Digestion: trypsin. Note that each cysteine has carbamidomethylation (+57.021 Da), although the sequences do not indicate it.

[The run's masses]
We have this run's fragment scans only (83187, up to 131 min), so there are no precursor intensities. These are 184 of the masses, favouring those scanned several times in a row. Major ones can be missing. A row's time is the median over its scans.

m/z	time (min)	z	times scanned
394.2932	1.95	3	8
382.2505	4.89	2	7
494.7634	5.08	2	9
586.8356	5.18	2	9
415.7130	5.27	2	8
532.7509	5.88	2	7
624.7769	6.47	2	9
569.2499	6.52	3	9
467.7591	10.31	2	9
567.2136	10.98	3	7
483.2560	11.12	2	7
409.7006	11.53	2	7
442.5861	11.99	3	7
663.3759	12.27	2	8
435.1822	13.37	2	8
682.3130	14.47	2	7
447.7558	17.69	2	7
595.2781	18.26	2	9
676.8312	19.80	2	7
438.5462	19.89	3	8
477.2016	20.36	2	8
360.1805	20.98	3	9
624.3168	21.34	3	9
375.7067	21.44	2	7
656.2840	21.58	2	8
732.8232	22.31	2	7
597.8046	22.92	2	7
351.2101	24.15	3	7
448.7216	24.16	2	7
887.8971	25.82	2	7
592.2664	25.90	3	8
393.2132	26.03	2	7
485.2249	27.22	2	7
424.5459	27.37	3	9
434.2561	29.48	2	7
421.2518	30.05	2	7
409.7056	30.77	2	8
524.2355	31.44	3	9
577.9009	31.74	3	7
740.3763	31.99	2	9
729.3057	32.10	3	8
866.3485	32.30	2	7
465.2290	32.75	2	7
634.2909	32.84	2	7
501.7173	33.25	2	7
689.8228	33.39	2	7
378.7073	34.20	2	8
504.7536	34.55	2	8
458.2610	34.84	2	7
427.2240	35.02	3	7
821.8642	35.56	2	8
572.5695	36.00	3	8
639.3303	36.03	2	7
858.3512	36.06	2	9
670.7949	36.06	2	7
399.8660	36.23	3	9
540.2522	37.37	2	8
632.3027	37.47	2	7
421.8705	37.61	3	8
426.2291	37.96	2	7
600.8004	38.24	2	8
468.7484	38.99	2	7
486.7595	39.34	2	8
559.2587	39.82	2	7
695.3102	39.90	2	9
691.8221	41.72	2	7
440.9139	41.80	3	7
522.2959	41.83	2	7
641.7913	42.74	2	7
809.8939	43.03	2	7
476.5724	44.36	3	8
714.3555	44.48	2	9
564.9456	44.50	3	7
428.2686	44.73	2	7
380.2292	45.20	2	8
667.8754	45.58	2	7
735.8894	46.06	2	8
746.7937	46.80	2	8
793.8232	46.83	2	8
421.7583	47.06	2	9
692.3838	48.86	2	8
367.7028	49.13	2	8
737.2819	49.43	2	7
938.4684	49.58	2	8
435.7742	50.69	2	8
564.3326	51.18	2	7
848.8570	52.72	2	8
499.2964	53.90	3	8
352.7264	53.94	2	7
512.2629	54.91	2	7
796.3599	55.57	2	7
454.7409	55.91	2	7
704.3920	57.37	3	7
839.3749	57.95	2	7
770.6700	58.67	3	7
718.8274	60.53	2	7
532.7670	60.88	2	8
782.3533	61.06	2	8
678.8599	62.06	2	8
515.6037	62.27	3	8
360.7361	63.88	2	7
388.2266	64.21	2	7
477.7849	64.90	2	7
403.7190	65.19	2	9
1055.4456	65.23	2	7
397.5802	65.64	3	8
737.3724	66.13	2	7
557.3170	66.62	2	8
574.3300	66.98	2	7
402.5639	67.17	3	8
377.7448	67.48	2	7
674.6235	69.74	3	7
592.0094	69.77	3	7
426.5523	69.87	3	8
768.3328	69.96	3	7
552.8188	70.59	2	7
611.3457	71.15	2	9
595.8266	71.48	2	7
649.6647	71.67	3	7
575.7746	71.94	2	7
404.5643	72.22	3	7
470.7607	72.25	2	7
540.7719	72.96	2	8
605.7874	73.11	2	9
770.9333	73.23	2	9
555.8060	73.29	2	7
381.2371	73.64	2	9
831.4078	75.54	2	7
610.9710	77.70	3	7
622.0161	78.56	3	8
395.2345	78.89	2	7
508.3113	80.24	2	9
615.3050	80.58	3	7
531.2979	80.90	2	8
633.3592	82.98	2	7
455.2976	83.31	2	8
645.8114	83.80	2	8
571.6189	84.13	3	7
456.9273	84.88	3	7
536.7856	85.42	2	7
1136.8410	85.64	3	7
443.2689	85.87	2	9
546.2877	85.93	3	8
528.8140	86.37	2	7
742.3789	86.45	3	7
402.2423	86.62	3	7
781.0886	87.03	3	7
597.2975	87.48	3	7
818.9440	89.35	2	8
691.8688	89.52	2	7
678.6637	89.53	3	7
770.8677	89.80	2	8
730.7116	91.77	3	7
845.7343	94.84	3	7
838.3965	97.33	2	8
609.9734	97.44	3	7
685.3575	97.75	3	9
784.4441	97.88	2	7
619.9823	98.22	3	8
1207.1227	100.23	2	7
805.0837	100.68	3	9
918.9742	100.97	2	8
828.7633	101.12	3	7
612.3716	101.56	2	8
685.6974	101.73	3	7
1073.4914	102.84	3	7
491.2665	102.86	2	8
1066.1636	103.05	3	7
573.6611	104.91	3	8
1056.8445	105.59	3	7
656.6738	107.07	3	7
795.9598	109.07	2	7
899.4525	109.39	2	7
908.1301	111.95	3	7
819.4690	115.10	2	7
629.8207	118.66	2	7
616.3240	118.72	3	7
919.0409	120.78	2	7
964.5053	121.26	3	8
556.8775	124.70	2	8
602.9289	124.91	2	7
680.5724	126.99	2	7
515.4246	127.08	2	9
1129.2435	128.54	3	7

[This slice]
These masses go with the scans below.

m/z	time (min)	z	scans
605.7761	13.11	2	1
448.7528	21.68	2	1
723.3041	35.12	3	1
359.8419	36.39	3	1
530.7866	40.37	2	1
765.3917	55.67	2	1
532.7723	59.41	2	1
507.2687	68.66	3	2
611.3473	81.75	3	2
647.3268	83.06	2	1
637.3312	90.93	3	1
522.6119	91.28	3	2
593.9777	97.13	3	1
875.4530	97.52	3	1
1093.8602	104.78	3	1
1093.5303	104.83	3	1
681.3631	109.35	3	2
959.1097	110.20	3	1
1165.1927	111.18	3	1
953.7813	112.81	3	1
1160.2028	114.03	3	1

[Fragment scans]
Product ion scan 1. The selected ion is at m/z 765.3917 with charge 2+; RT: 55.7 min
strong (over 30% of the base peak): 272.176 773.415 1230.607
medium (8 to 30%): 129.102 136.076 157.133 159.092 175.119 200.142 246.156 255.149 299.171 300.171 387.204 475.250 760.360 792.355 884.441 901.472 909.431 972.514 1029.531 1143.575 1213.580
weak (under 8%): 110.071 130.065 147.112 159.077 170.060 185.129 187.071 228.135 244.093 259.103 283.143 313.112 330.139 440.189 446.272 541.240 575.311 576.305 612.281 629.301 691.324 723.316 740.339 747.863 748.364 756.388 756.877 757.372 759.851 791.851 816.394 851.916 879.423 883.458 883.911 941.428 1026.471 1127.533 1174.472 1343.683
Top hit: WLSNGAQPTETVAR
Match probability: 99%
Ions assigned: [(159.092, "immonium W"), (175.119, "y1"), (246.156, "y2"), (259.103, "internal-SNG"), (272.176, "a2"), (300.171, "b2"), (330.139, "internal-SNGA"), (387.204, "b3"), (446.272, "y4"), (541.240, "b5-NH3"), (575.311, "y5"), (612.281, "b6-NH3"), (629.301, "b6"), (740.339, "b7-NH3"), (756.388, "precursor-H2O++"), (756.877, "precursor-NH3++"), (757.372, "precursor-NH3++ 13C"), (773.415, "y7"), (883.458, "y8-H2O"), (884.441, "y8-NH3"), (901.472, "y8"), (972.514, "y9"), (1029.531, "y10"), (1143.575, "y11"), (1213.580, "y12-NH3"), (1230.607, "y12"), (1343.683, "y13")]

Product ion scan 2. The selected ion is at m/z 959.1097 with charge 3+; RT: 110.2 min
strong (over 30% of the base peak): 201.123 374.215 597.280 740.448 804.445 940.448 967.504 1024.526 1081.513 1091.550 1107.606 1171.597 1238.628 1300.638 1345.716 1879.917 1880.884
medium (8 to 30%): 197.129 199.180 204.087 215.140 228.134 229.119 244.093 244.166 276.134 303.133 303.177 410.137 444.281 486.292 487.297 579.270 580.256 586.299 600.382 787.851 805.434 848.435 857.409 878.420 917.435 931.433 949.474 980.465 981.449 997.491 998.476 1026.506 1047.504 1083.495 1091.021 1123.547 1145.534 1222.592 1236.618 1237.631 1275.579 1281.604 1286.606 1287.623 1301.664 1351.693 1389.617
Top hit: GQGPAWSNSLFEDNAEFGYGM(ox)LLAQR as its M+1 isotope
Match probability: 98%
Ions assigned: [(303.177, "y2"), (374.215, "y3"), (487.297, "y4"), (579.270, "b6-H2O"), (580.256, "b6-NH3"), (586.299, "y10++"), (597.280, "b6"), (600.382, "y5"), (804.445, "y7"), (967.504, "y8"), (980.465, "b10-H2O"), (981.449, "b10-NH3"), (998.476, "b10"), (1024.526, "y9"), (1145.534, "b11"), (1171.597, "y10"), (1300.638, "y11"), (1389.617, "b13")]

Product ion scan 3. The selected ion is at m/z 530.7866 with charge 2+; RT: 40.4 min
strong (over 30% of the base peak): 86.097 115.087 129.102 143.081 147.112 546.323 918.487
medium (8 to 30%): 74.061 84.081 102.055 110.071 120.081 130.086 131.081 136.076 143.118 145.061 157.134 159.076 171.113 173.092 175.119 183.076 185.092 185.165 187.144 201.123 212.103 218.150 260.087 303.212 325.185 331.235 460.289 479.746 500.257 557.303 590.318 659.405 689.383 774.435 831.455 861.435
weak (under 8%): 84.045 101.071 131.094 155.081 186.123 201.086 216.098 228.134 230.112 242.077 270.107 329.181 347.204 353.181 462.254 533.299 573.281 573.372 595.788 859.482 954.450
Top hit: AASGDLSQIAK
Match probability: 99%
Ions assigned: [(84.045, "immonium Q-NH3"), (84.081, "immonium K-NH3"), (86.097, "immonium L/I"), (101.071, "immonium Q"), (115.087, "a2"), (129.102, "y1-H2O"), (130.086, "y1-NH3"), (131.081, "internal-AS-CO"), (143.081, "b2"), (145.061, "internal-SG"), (147.112, "y1"), (159.076, "internal-AS"), (201.123, "y2-NH3"), (212.103, "b3-H2O"), (216.098, "internal-SQ"), (218.150, "y2"), (230.112, "b3"), (242.077, "internal-SGD-H2O"), (260.087, "internal-SGD"), (329.181, "internal-LSQ"), (331.235, "y3"), (546.323, "y5"), (659.405, "y6"), (774.435, "y7"), (831.455, "y8"), (918.487, "y9")]

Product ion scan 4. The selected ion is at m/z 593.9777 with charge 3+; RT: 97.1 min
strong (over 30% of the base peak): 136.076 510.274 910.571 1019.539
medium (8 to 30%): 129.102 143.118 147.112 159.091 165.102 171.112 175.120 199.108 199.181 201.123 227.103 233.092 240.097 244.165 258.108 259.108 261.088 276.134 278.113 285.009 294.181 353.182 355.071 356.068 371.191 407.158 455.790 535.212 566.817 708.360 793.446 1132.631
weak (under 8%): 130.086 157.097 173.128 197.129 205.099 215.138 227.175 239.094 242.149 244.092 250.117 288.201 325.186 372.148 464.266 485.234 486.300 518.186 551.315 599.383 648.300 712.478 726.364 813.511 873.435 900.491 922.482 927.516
Top hit: YNEQIIPELEKEFK
Match probability: 99%
Ions assigned: [(129.102, "y1-H2O"), (130.086, "y1-NH3"), (136.076, "immonium Y"), (147.112, "y1"), (199.108, "internal-PE-CO"), (199.181, "internal-II-CO"), (227.103, "internal-PE"), (227.175, "internal-II"), (240.097, "internal-EQ-H2O"), (242.149, "internal-QI"), (244.092, "internal-NE"), (250.117, "a2"), (258.108, "internal-EQ"), (261.088, "b2-NH3"), (278.113, "b2"), (294.181, "y2"), (353.182, "internal-EQI-H2O"), (371.191, "internal-EQI"), (407.158, "b3"), (485.234, "internal-NEQI"), (510.274, "y8++"), (518.186, "b4-NH3"), (535.212, "b4"), (551.315, "y4"), (566.817, "y9++"), (648.300, "b5"), (726.364, "internal-PELEKE"), (793.446, "y6"), (922.482, "y7"), (1019.539, "y8"), (1132.631, "y9")]

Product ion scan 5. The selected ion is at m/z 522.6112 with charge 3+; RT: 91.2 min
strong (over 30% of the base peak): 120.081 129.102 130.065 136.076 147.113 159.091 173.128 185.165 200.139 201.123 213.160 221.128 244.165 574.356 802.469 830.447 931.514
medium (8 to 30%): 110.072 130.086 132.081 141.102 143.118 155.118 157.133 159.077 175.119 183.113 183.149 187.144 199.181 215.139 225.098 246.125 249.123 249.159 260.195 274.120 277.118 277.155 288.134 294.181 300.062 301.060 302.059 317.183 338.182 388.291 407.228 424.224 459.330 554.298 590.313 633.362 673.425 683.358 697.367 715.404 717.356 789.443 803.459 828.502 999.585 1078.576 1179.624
Top hit: LSWTFEEVDAKLK
Match probability: 99%
Ions assigned: [(120.081, "immonium F"), (129.102, "y1-H2O"), (130.086, "y1-NH3"), (147.113, "y1"), (159.091, "immonium W"), (173.128, "a2"), (183.113, "b2-H2O"), (201.123, "b2"), (260.195, "y2"), (388.291, "y3"), (459.330, "y4"), (574.356, "y5"), (590.313, "y10++"), (673.425, "y6"), (683.358, "y11++"), (802.469, "y7"), (931.514, "y8"), (1078.576, "y9"), (1179.624, "y10")]

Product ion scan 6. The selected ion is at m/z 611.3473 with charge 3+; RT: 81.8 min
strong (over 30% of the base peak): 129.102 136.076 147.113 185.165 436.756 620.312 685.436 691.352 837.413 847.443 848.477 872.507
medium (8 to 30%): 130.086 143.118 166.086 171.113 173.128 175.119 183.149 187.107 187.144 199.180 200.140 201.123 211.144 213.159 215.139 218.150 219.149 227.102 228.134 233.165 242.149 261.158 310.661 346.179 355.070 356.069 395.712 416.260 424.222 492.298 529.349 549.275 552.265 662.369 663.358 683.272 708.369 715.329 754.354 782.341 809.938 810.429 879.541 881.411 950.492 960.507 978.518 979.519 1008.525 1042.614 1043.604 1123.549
Top hit: HVSPAGAAVGLPLTETLAK
Match probability: 99%
Ions assigned: [(129.102, "y1-H2O"), (130.086, "y1-NH3"), (147.113, "y1"), (200.140, "y2-H2O"), (201.123, "y2-NH3"), (218.150, "y2"), (228.134, "internal-AVG"), (242.149, "internal-AAV"), (310.661, "b7++"), (346.179, "b8++"), (395.712, "b9++"), (424.222, "b10++"), (436.756, "y8++"), (549.275, "b6"), (620.312, "b7"), (662.369, "y6"), (663.358, "a8"), (691.352, "b8"), (847.443, "b10"), (872.507, "y8"), (1042.614, "y10")]

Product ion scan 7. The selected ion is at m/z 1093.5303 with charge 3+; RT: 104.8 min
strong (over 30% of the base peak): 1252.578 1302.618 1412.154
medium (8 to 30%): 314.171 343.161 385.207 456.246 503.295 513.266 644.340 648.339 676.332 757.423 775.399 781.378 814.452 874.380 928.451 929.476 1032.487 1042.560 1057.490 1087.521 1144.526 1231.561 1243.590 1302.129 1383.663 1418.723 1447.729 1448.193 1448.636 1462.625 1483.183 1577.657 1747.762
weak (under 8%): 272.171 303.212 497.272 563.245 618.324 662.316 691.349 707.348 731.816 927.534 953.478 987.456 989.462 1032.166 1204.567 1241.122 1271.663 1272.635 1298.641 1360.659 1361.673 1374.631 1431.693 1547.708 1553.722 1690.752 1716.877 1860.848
Top hit: AIEAAGYVPGKDVFIGLDCASSEFYDAERK
Match probability: 99%
Ions assigned: [(303.212, "y2"), (314.171, "b3"), (385.207, "b4"), (456.246, "b5"), (497.272, "internal-PGKDV"), (503.295, "y4"), (513.266, "b6"), (618.324, "y5"), (644.340, "internal-PGKDVF"), (648.339, "a7"), (676.332, "b7"), (731.816, "y12++"), (775.399, "b8"), (781.378, "y6"), (874.380, "y15++"), (928.451, "y7"), (929.476, "b10"), (1057.490, "y8"), (1087.521, "precursor-H2O+++"), (1144.526, "y9"), (1231.561, "y10"), (1243.590, "y22-H2O++"), (1252.578, "y22++"), (1271.663, "b13"), (1302.129, "y23++"), (1302.618, "y11"), (1374.631, "y24-H2O++"), (1383.663, "y24++"), (1412.154, "y25++"), (1418.723, "b14"), (1462.625, "y12"), (1483.183, "y27++"), (1547.708, "y28++"), (1577.657, "y13"), (1690.752, "y14"), (1747.762, "y15"), (1860.848, "y16")]

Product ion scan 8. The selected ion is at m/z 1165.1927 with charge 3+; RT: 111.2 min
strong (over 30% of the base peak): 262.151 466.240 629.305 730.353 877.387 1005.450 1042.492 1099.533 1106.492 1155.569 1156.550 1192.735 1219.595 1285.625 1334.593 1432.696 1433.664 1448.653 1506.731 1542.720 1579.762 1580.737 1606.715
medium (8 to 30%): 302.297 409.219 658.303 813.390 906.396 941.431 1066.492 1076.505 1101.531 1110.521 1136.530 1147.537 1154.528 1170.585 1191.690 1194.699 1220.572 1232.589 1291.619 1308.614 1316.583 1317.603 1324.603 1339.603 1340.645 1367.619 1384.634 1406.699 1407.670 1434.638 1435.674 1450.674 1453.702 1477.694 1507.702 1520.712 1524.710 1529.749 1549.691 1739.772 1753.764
Top hit: AALTADDIAKEADFFCFGTNDLTQM(ox)TYGFSR as its M+1 isotope
Match probability: 99%
Ions assigned: [(262.151, "y2"), (409.219, "y3"), (466.240, "y4"), (629.305, "y5"), (658.303, "b7"), (730.353, "y6"), (813.390, "y7-CH4SO"), (877.387, "y7"), (1005.450, "y8"), (1042.492, "y9-CH4SO"), (1106.492, "y9"), (1170.585, "b12"), (1285.625, "b13"), (1308.614, "b24++"), (1316.583, "y11-H2O"), (1334.593, "y11"), (1432.696, "b14"), (1448.653, "y12"), (1542.720, "y14-CH4SO"), (1549.691, "y13"), (1579.762, "b15"), (1606.715, "y14"), (1739.772, "b16"), (1753.764, "y15")]

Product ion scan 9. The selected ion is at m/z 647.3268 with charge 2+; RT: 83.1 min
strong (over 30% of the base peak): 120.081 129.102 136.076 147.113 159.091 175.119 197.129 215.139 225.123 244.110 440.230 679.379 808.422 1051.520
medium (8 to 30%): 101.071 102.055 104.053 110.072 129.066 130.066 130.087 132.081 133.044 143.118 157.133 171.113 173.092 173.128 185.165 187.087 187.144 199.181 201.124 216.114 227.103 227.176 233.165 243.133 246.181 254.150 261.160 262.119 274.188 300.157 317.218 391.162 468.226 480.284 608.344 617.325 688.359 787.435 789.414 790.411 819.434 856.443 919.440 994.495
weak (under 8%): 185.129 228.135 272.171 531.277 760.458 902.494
Top hit: ELGWEAQYGIK
Match probability: 99%
Ions assigned: [(101.071, "immonium Q"), (102.055, "a1"), (129.102, "y1-H2O"), (130.087, "y1-NH3"), (136.076, "immonium Y"), (143.118, "internal-LG-CO"), (147.113, "y1"), (159.091, "immonium W"), (171.113, "internal-LG"), (215.139, "a2"), (216.114, "internal-GW-CO"), (225.123, "b2-H2O"), (243.133, "b2"), (244.110, "internal-GW"), (300.157, "b3"), (317.218, "y3"), (468.226, "b4-H2O"), (480.284, "y4"), (608.344, "y5"), (679.379, "y6"), (790.411, "y7-H2O"), (808.422, "y7"), (994.495, "y8"), (1051.520, "y9")]

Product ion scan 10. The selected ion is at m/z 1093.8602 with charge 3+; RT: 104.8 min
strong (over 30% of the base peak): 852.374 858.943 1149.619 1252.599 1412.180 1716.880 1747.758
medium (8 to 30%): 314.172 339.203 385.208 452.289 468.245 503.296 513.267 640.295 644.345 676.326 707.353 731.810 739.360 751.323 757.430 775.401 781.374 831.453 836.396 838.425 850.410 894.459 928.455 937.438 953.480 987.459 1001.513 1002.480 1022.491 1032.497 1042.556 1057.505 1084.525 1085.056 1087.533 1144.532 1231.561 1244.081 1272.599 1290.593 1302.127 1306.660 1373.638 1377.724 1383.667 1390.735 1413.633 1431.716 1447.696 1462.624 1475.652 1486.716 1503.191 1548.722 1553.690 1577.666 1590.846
Top hit: AIEAAGYVPGKDVFIGLDCASSEFYDAERK as its M+1 isotope
Match probability: 99%
Ions assigned: [(314.172, "b3"), (385.208, "b4"), (503.296, "y4"), (513.267, "b6"), (644.345, "internal-PGKDVF"), (676.326, "b7"), (731.810, "y12++"), (775.401, "b8"), (781.374, "y6"), (928.455, "y7"), (1057.505, "y8"), (1087.533, "precursor-H2O+++"), (1144.532, "y9"), (1231.561, "y10"), (1244.081, "y22-NH3++"), (1252.599, "y22++"), (1302.127, "y23++"), (1383.667, "y24++"), (1412.180, "y25++"), (1447.696, "y26++"), (1462.624, "y12"), (1577.666, "y13"), (1747.758, "y15")]

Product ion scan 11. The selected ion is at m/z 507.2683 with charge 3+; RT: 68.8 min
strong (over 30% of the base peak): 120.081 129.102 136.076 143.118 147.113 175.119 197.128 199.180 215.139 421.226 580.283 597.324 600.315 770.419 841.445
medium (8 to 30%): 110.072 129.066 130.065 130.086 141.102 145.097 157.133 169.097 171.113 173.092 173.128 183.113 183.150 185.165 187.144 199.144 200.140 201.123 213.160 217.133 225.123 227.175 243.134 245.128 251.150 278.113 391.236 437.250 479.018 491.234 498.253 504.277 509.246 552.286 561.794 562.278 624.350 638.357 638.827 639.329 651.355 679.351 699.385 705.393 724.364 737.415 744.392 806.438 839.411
Top hit: HGGISGAVPFVWHR
Match probability: 99%
Ions assigned: [(110.072, "immonium H"), (120.081, "immonium F"), (175.119, "y1"), (421.226, "y6++"), (491.234, "b6-H2O"), (498.253, "y3"), (509.246, "b6"), (552.286, "a7"), (562.278, "b7-H2O"), (580.283, "b7"), (597.324, "y4"), (651.355, "a8"), (679.351, "b8"), (744.392, "y5"), (841.445, "y6")]

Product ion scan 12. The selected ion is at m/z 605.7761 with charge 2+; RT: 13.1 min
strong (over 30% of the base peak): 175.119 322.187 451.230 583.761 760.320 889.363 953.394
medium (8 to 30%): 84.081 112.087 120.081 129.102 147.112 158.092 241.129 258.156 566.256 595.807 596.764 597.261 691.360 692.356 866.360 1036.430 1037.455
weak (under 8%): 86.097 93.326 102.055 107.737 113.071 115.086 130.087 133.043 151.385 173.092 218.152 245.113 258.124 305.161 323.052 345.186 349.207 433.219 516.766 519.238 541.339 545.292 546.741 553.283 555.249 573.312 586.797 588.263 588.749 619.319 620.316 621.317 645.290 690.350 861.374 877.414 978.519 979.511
Top hit: TRSGNEDEFR
Match probability: 99%
Ions assigned: [(102.055, "immonium E"), (112.087, "immonium R-NH3"), (120.081, "immonium F"), (158.092, "y1-NH3"), (175.119, "y1"), (241.129, "b2-NH3"), (258.156, "b2"), (305.161, "y2-NH3"), (322.187, "y2"), (345.186, "b3"), (433.219, "y3-H2O"), (451.230, "y3"), (546.741, "y9-NH3++"), (555.249, "y9++"), (566.256, "y4"), (596.764, "precursor-H2O++"), (597.261, "precursor-NH3++"), (645.290, "b6"), (760.320, "b7"), (866.360, "y7"), (889.363, "b8"), (953.394, "y8"), (1036.430, "b9")]

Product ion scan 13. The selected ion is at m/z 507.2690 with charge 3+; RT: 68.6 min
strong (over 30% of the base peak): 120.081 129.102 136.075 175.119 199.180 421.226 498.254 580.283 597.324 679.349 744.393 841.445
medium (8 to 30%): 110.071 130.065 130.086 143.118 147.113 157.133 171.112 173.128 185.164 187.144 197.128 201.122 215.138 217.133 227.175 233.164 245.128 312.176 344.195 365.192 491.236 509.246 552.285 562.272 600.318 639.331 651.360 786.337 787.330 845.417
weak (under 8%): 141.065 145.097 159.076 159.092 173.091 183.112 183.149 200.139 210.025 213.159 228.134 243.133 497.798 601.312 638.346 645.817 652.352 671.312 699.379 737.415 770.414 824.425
Same precursor as scan 11 and at about the same time. Recurring here: scan 11's b7, b8, y1, y3, y4, y5, y6 and y6++.
Top hit: HGGISGAVPFVWHR
Match probability: 99%
Ions assigned: [(110.071, "immonium H"), (120.081, "immonium F"), (143.118, "internal-GI-CO"), (159.092, "immonium W"), (171.112, "internal-GI"), (173.128, "internal-IS-CO"), (175.119, "y1"), (183.112, "internal-IS-H2O"), (197.128, "internal-VP"), (201.122, "internal-IS"), (217.133, "internal-PF-CO"), (228.134, "internal-GGI"), (245.128, "internal-PF"), (312.176, "y2"), (344.195, "internal-VPF"), (365.192, "b4"), (421.226, "y6++"), (491.236, "b6-H2O"), (498.254, "y3"), (509.246, "b6"), (552.285, "a7"), (562.272, "b7-H2O"), (580.283, "b7"), (597.324, "y4"), (679.349, "b8"), (744.393, "y5"), (824.425, "y6-NH3"), (841.445, "y6")]

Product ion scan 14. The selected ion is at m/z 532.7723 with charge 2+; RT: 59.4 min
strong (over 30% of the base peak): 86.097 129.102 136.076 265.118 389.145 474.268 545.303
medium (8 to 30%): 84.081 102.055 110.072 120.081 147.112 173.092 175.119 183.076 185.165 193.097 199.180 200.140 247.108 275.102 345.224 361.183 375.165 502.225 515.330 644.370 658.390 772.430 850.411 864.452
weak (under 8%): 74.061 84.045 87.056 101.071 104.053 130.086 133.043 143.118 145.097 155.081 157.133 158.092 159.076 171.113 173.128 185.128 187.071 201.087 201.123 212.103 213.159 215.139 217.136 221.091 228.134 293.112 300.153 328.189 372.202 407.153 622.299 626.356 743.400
Top hit: EAGYEGIGLR
Match probability: 99%
Ions assigned: [(84.045, "immonium E-H2O"), (86.097, "immonium L/I"), (102.055, "a1"), (136.076, "immonium Y"), (158.092, "y1-NH3"), (173.092, "a2"), (175.119, "y1"), (183.076, "b2-H2O"), (201.087, "b2"), (228.134, "internal-GIG"), (300.153, "internal-EGI"), (345.224, "y3"), (407.153, "internal-GYEG"), (515.330, "y5"), (626.356, "y6-H2O"), (644.370, "y6"), (864.452, "y8")]

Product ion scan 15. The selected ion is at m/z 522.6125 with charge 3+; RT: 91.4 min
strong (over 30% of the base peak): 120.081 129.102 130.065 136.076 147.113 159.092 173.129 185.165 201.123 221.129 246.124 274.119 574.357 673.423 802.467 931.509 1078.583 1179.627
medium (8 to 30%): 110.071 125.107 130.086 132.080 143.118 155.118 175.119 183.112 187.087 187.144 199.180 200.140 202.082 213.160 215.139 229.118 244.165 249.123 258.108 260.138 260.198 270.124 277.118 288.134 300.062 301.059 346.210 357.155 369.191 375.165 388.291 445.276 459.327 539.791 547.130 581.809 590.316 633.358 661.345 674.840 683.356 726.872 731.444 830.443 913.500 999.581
The same precursor as scan 5 and at about the same time. Shared peaks include that scan's y5, y6, y7, y8, y9, y10, y10++ and y11++.
Top hit: LSWTFEEVDAKLK
Match probability: 99%
Ions assigned: [(120.081, "immonium F"), (129.102, "y1-H2O"), (130.086, "y1-NH3"), (147.113, "y1"), (159.092, "immonium W"), (173.129, "a2"), (183.112, "b2-H2O"), (200.140, "internal-AK"), (201.123, "b2"), (221.129, "internal-TF-CO"), (229.118, "internal-EV"), (246.124, "internal-SW-CO"), (249.123, "internal-TF"), (260.138, "internal-WT-CO"), (260.198, "y2"), (270.124, "internal-WT-H2O"), (274.119, "internal-SW"), (277.118, "internal-FE"), (288.134, "internal-WT"), (357.155, "internal-SWT-H2O"), (369.191, "b3-H2O"), (375.165, "internal-SWT"), (388.291, "y3"), (459.327, "y4"), (539.791, "y9++"), (574.357, "y5"), (581.809, "y10-NH3++"), (590.316, "y10++"), (673.423, "y6"), (674.840, "y11-NH3++"), (683.356, "y11++"), (726.872, "y12++"), (802.467, "y7"), (913.500, "y8-H2O"), (931.509, "y8"), (1078.583, "y9"), (1179.627, "y10")]

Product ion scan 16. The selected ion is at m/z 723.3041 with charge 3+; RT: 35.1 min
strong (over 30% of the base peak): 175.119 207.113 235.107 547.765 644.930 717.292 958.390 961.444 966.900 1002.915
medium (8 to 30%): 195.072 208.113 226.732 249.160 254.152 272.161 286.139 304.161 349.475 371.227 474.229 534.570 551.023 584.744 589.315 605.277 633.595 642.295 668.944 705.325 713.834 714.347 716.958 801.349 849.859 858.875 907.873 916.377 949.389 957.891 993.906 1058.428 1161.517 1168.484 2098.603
Top hit: YATDDNYDDYRADREER as its M+1 isotope
Match probability: 99%
Ions assigned: [(175.119, "y1"), (207.113, "a2"), (235.107, "b2"), (304.161, "y2"), (547.765, "y8++"), (717.292, "precursor-NH3+++"), (801.349, "y12++"), (849.859, "y13-H2O++"), (916.377, "y14++"), (957.891, "y15-H2O++"), (958.390, "y15-NH3++"), (966.900, "y15++"), (993.906, "y16-NH3++")]

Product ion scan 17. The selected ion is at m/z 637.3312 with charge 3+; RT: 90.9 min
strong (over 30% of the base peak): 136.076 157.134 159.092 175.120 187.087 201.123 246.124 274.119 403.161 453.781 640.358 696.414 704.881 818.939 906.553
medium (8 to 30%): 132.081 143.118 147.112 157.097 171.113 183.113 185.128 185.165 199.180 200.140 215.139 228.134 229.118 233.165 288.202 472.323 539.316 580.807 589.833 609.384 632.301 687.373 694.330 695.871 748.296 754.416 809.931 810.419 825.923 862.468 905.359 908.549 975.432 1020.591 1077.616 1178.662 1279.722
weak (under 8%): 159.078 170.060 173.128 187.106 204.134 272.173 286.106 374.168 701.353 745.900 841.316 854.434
Top hit: SWEVETTGNPLSHAILR
Match probability: 99%
Ions assigned: [(157.134, "internal-AI-CO"), (159.078, "internal-TG"), (159.092, "immonium W"), (173.128, "internal-LS-CO"), (175.120, "y1"), (183.113, "internal-LS-H2O"), (185.128, "internal-AI"), (201.123, "internal-LS"), (229.118, "internal-EV"), (246.124, "a2"), (274.119, "b2"), (288.202, "y2"), (374.168, "internal-TTGN"), (403.161, "b3"), (453.781, "y8++"), (472.323, "y4"), (539.316, "y10++"), (589.833, "y11++"), (609.384, "y5"), (640.358, "y12++"), (695.871, "y13-H2O++"), (696.414, "y6"), (704.881, "y13++"), (745.900, "y14-NH3++"), (754.416, "y14++"), (809.931, "y15-H2O++"), (810.419, "y15-NH3++"), (818.939, "y15++"), (906.553, "y8"), (1020.591, "y9"), (1077.616, "y10"), (1178.662, "y11"), (1279.722, "y12")]

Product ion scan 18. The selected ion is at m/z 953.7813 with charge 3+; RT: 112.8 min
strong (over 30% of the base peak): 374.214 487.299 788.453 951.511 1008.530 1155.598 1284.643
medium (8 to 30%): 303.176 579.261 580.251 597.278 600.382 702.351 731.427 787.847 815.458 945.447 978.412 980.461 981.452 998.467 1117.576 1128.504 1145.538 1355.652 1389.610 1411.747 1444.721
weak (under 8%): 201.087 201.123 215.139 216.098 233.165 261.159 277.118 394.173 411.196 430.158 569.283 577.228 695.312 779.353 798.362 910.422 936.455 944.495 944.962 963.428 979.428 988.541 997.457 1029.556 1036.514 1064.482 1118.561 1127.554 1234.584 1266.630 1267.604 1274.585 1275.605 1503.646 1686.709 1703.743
Top hit: GQGPAWSNSLFEDNAEFGYGMLLAQR as its M+1 isotope
Match probability: 99%
Ions assigned: [(201.087, "internal-AE"), (201.123, "internal-SL"), (233.165, "internal-LF-CO"), (261.159, "internal-LF"), (277.118, "internal-FE"), (303.176, "y2"), (374.214, "y3"), (394.173, "b5-NH3"), (411.196, "b5"), (430.158, "internal-EDNA"), (487.299, "y4"), (569.283, "a6"), (579.261, "b6-H2O"), (580.251, "b6-NH3"), (597.278, "b6"), (600.382, "y5"), (731.427, "y6"), (788.453, "y7"), (798.362, "b8"), (951.511, "y8"), (980.461, "b10-H2O"), (981.452, "b10-NH3"), (998.467, "b10"), (1008.530, "y9"), (1128.504, "b11-NH3"), (1145.538, "b11"), (1155.598, "y10"), (1266.630, "y11-H2O"), (1267.604, "y11-NH3"), (1274.585, "b12"), (1284.643, "y11"), (1389.610, "b13"), (1503.646, "b14"), (1686.709, "b16-NH3"), (1703.743, "b16")]

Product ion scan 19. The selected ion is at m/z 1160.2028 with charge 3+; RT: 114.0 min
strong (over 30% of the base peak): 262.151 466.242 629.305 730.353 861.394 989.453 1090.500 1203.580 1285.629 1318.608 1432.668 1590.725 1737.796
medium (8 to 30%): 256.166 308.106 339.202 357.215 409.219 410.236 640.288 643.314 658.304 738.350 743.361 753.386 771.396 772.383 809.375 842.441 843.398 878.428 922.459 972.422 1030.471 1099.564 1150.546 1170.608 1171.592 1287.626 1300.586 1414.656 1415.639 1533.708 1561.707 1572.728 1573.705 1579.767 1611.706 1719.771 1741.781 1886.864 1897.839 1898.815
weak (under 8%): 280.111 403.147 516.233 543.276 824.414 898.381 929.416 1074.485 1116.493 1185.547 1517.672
Top hit: AALTADDIAKEADFFCFGTNDLTQMTYGFSR as its M+2 isotope
Match probability: 99%
Ions assigned: [(256.166, "b3"), (262.151, "y2"), (280.111, "internal-FC-CO"), (308.106, "internal-FC"), (339.202, "b4-H2O"), (357.215, "b4"), (403.147, "internal-TADD"), (409.219, "y3"), (410.236, "b5-H2O"), (466.242, "y4"), (543.276, "b6"), (629.305, "y5"), (640.288, "b7-H2O"), (643.314, "b13++"), (658.304, "b7"), (730.353, "y6"), (753.386, "b8-H2O"), (771.396, "b8"), (824.414, "b9-H2O"), (861.394, "y7"), (972.422, "y8-NH3"), (989.453, "y8"), (1074.485, "y28+++"), (1090.500, "y9"), (1099.564, "b11"), (1170.608, "b12"), (1185.547, "b22-NH3++"), (1203.580, "y10"), (1285.629, "b13"), (1318.608, "y11"), (1414.656, "y12-H2O"), (1415.639, "y12-NH3"), (1533.708, "y13"), (1572.728, "y14-H2O"), (1573.705, "y14-NH3"), (1579.767, "b15"), (1590.725, "y14"), (1719.771, "y15-H2O"), (1737.796, "y15"), (1886.864, "b17"), (1897.839, "y16")]

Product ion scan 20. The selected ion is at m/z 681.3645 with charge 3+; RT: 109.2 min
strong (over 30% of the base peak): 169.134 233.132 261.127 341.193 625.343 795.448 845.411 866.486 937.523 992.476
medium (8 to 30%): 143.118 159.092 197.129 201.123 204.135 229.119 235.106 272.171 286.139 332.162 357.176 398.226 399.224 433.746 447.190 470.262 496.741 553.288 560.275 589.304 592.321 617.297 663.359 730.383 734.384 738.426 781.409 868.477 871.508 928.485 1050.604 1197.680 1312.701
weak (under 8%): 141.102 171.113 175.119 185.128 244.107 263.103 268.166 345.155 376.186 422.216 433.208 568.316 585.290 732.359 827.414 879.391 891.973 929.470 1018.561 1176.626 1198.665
Top hit: M(ox)IADLGIDFLAAGIGNIHGK
Match probability: 99%
Ions assigned: [(143.118, "internal-LG-CO"), (171.113, "internal-LG"), (185.128, "internal-IA"), (197.129, "b2-CH4SO"), (201.123, "internal-DL-CO"), (204.135, "y2"), (229.119, "internal-DL"), (233.132, "a2"), (235.106, "internal-DF-CO"), (261.127, "b2"), (263.103, "internal-DF"), (268.166, "b3-CH4SO"), (286.139, "internal-DLG"), (332.162, "b3"), (341.193, "y3"), (357.176, "internal-ADLG"), (376.186, "internal-IDF"), (398.226, "y8++"), (399.224, "internal-DLGI"), (422.216, "internal-GNIH"), (433.208, "internal-GIDF"), (433.746, "y9++"), (447.190, "b4"), (560.275, "b5"), (568.316, "y5"), (589.304, "a6"), (617.297, "b6"), (625.343, "y6"), (730.383, "b7"), (738.426, "y7"), (781.409, "b8-CH4SO"), (795.448, "y8"), (845.411, "b8"), (866.486, "y9"), (928.485, "b9-CH4SO"), (937.523, "y10"), (992.476, "b9"), (1050.604, "y11"), (1197.680, "y12"), (1312.701, "y13")]

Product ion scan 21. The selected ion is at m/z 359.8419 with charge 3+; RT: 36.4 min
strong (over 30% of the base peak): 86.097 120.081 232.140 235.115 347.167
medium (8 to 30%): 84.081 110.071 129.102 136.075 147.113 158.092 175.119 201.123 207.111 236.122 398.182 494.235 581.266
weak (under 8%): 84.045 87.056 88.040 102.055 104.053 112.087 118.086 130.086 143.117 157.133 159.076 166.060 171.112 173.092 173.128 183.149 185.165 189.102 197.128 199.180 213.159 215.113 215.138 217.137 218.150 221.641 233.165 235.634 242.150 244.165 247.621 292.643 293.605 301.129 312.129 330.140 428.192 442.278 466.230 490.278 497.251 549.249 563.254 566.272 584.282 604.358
Top hit: not identified

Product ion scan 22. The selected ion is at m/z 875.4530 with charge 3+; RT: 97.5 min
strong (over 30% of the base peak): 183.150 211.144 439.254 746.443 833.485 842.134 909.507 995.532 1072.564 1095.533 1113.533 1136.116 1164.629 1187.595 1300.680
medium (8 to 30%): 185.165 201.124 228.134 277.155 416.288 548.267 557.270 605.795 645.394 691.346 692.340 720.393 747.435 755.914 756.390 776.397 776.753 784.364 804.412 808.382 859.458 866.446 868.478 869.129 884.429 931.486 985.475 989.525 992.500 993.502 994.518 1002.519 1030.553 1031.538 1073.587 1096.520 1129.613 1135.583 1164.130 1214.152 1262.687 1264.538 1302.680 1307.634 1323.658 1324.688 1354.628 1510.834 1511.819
Top hit: LNVYHEQTQPLIDYYTTQGVLK as its M+1 isotope
Match probability: 99%
Ions assigned: [(183.150, "internal-PL-CO"), (211.144, "internal-PL"), (228.134, "b2"), (416.288, "y4"), (439.254, "internal-PLID"), (548.267, "b9-H2O++"), (557.270, "b9++"), (605.795, "b10++"), (645.394, "y6"), (746.443, "y7"), (755.914, "y13++"), (776.397, "b13++"), (884.429, "b7"), (909.507, "y8"), (985.475, "b8"), (1072.564, "y9"), (1095.533, "b9-H2O"), (1113.533, "b9"), (1187.595, "y10"), (1300.680, "y11")]

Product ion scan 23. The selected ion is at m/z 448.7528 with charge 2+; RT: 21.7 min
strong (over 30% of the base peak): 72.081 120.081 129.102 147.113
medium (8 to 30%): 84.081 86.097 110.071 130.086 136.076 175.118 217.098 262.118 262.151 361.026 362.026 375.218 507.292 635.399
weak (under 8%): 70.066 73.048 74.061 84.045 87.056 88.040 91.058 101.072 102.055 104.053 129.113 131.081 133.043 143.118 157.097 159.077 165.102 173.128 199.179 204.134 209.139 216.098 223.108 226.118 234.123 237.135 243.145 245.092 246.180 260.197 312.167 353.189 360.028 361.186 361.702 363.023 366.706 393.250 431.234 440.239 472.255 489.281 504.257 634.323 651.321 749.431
Top hit: FNKNFVK
Match probability: 99%
Ions assigned: [(72.081, "immonium V"), (84.081, "immonium K-NH3"), (87.056, "immonium N"), (120.081, "immonium F"), (129.102, "y1-H2O"), (130.086, "y1-NH3"), (147.113, "y1"), (234.123, "a2"), (243.145, "internal-NK"), (245.092, "b2-NH3"), (246.180, "y2"), (262.118, "b2"), (361.186, "internal-NFV"), (366.706, "y6-NH3++"), (375.218, "y6++"), (393.250, "y3"), (440.239, "precursor-NH3++"), (489.281, "y4-H2O"), (504.257, "b4"), (507.292, "y4"), (651.321, "b5"), (749.431, "y6")]

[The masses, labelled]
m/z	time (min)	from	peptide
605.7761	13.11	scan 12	TRSGNEDEFR
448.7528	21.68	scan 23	FNKNFVK
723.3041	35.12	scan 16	YATDDNYDDYRADREER as its M+1 isotope
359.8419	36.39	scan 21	unassigned
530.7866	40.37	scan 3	AASGDLSQIAK
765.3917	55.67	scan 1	WLSNGAQPTETVAR
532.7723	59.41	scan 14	EAGYEGIGLR
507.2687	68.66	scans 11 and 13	HGGISGAVPFVWHR
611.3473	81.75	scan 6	HVSPAGAAVGLPLTETLAK
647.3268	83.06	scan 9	ELGWEAQYGIK
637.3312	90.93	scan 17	SWEVETTGNPLSHAILR
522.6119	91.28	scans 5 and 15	LSWTFEEVDAKLK
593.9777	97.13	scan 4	YNEQIIPELEKEFK
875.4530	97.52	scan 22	LNVYHEQTQPLIDYYTTQGVLK as its M+1 isotope
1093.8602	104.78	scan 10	AIEAAGYVPGKDVFIGLDCASSEFYDAERK as its M+1 isotope
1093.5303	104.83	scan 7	AIEAAGYVPGKDVFIGLDCASSEFYDAERK
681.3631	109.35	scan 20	M(ox)IADLGIDFLAAGIGNIHGK
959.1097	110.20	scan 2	GQGPAWSNSLFEDNAEFGYGM(ox)LLAQR as its M+1 isotope
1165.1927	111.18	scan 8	AALTADDIAKEADFFCFGTNDLTQM(ox)TYGFSR as its M+1 isotope
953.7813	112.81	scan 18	GQGPAWSNSLFEDNAEFGYGMLLAQR as its M+1 isotope
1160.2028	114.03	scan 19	AALTADDIAKEADFFCFGTNDLTQMTYGFSR as its M+2 isotope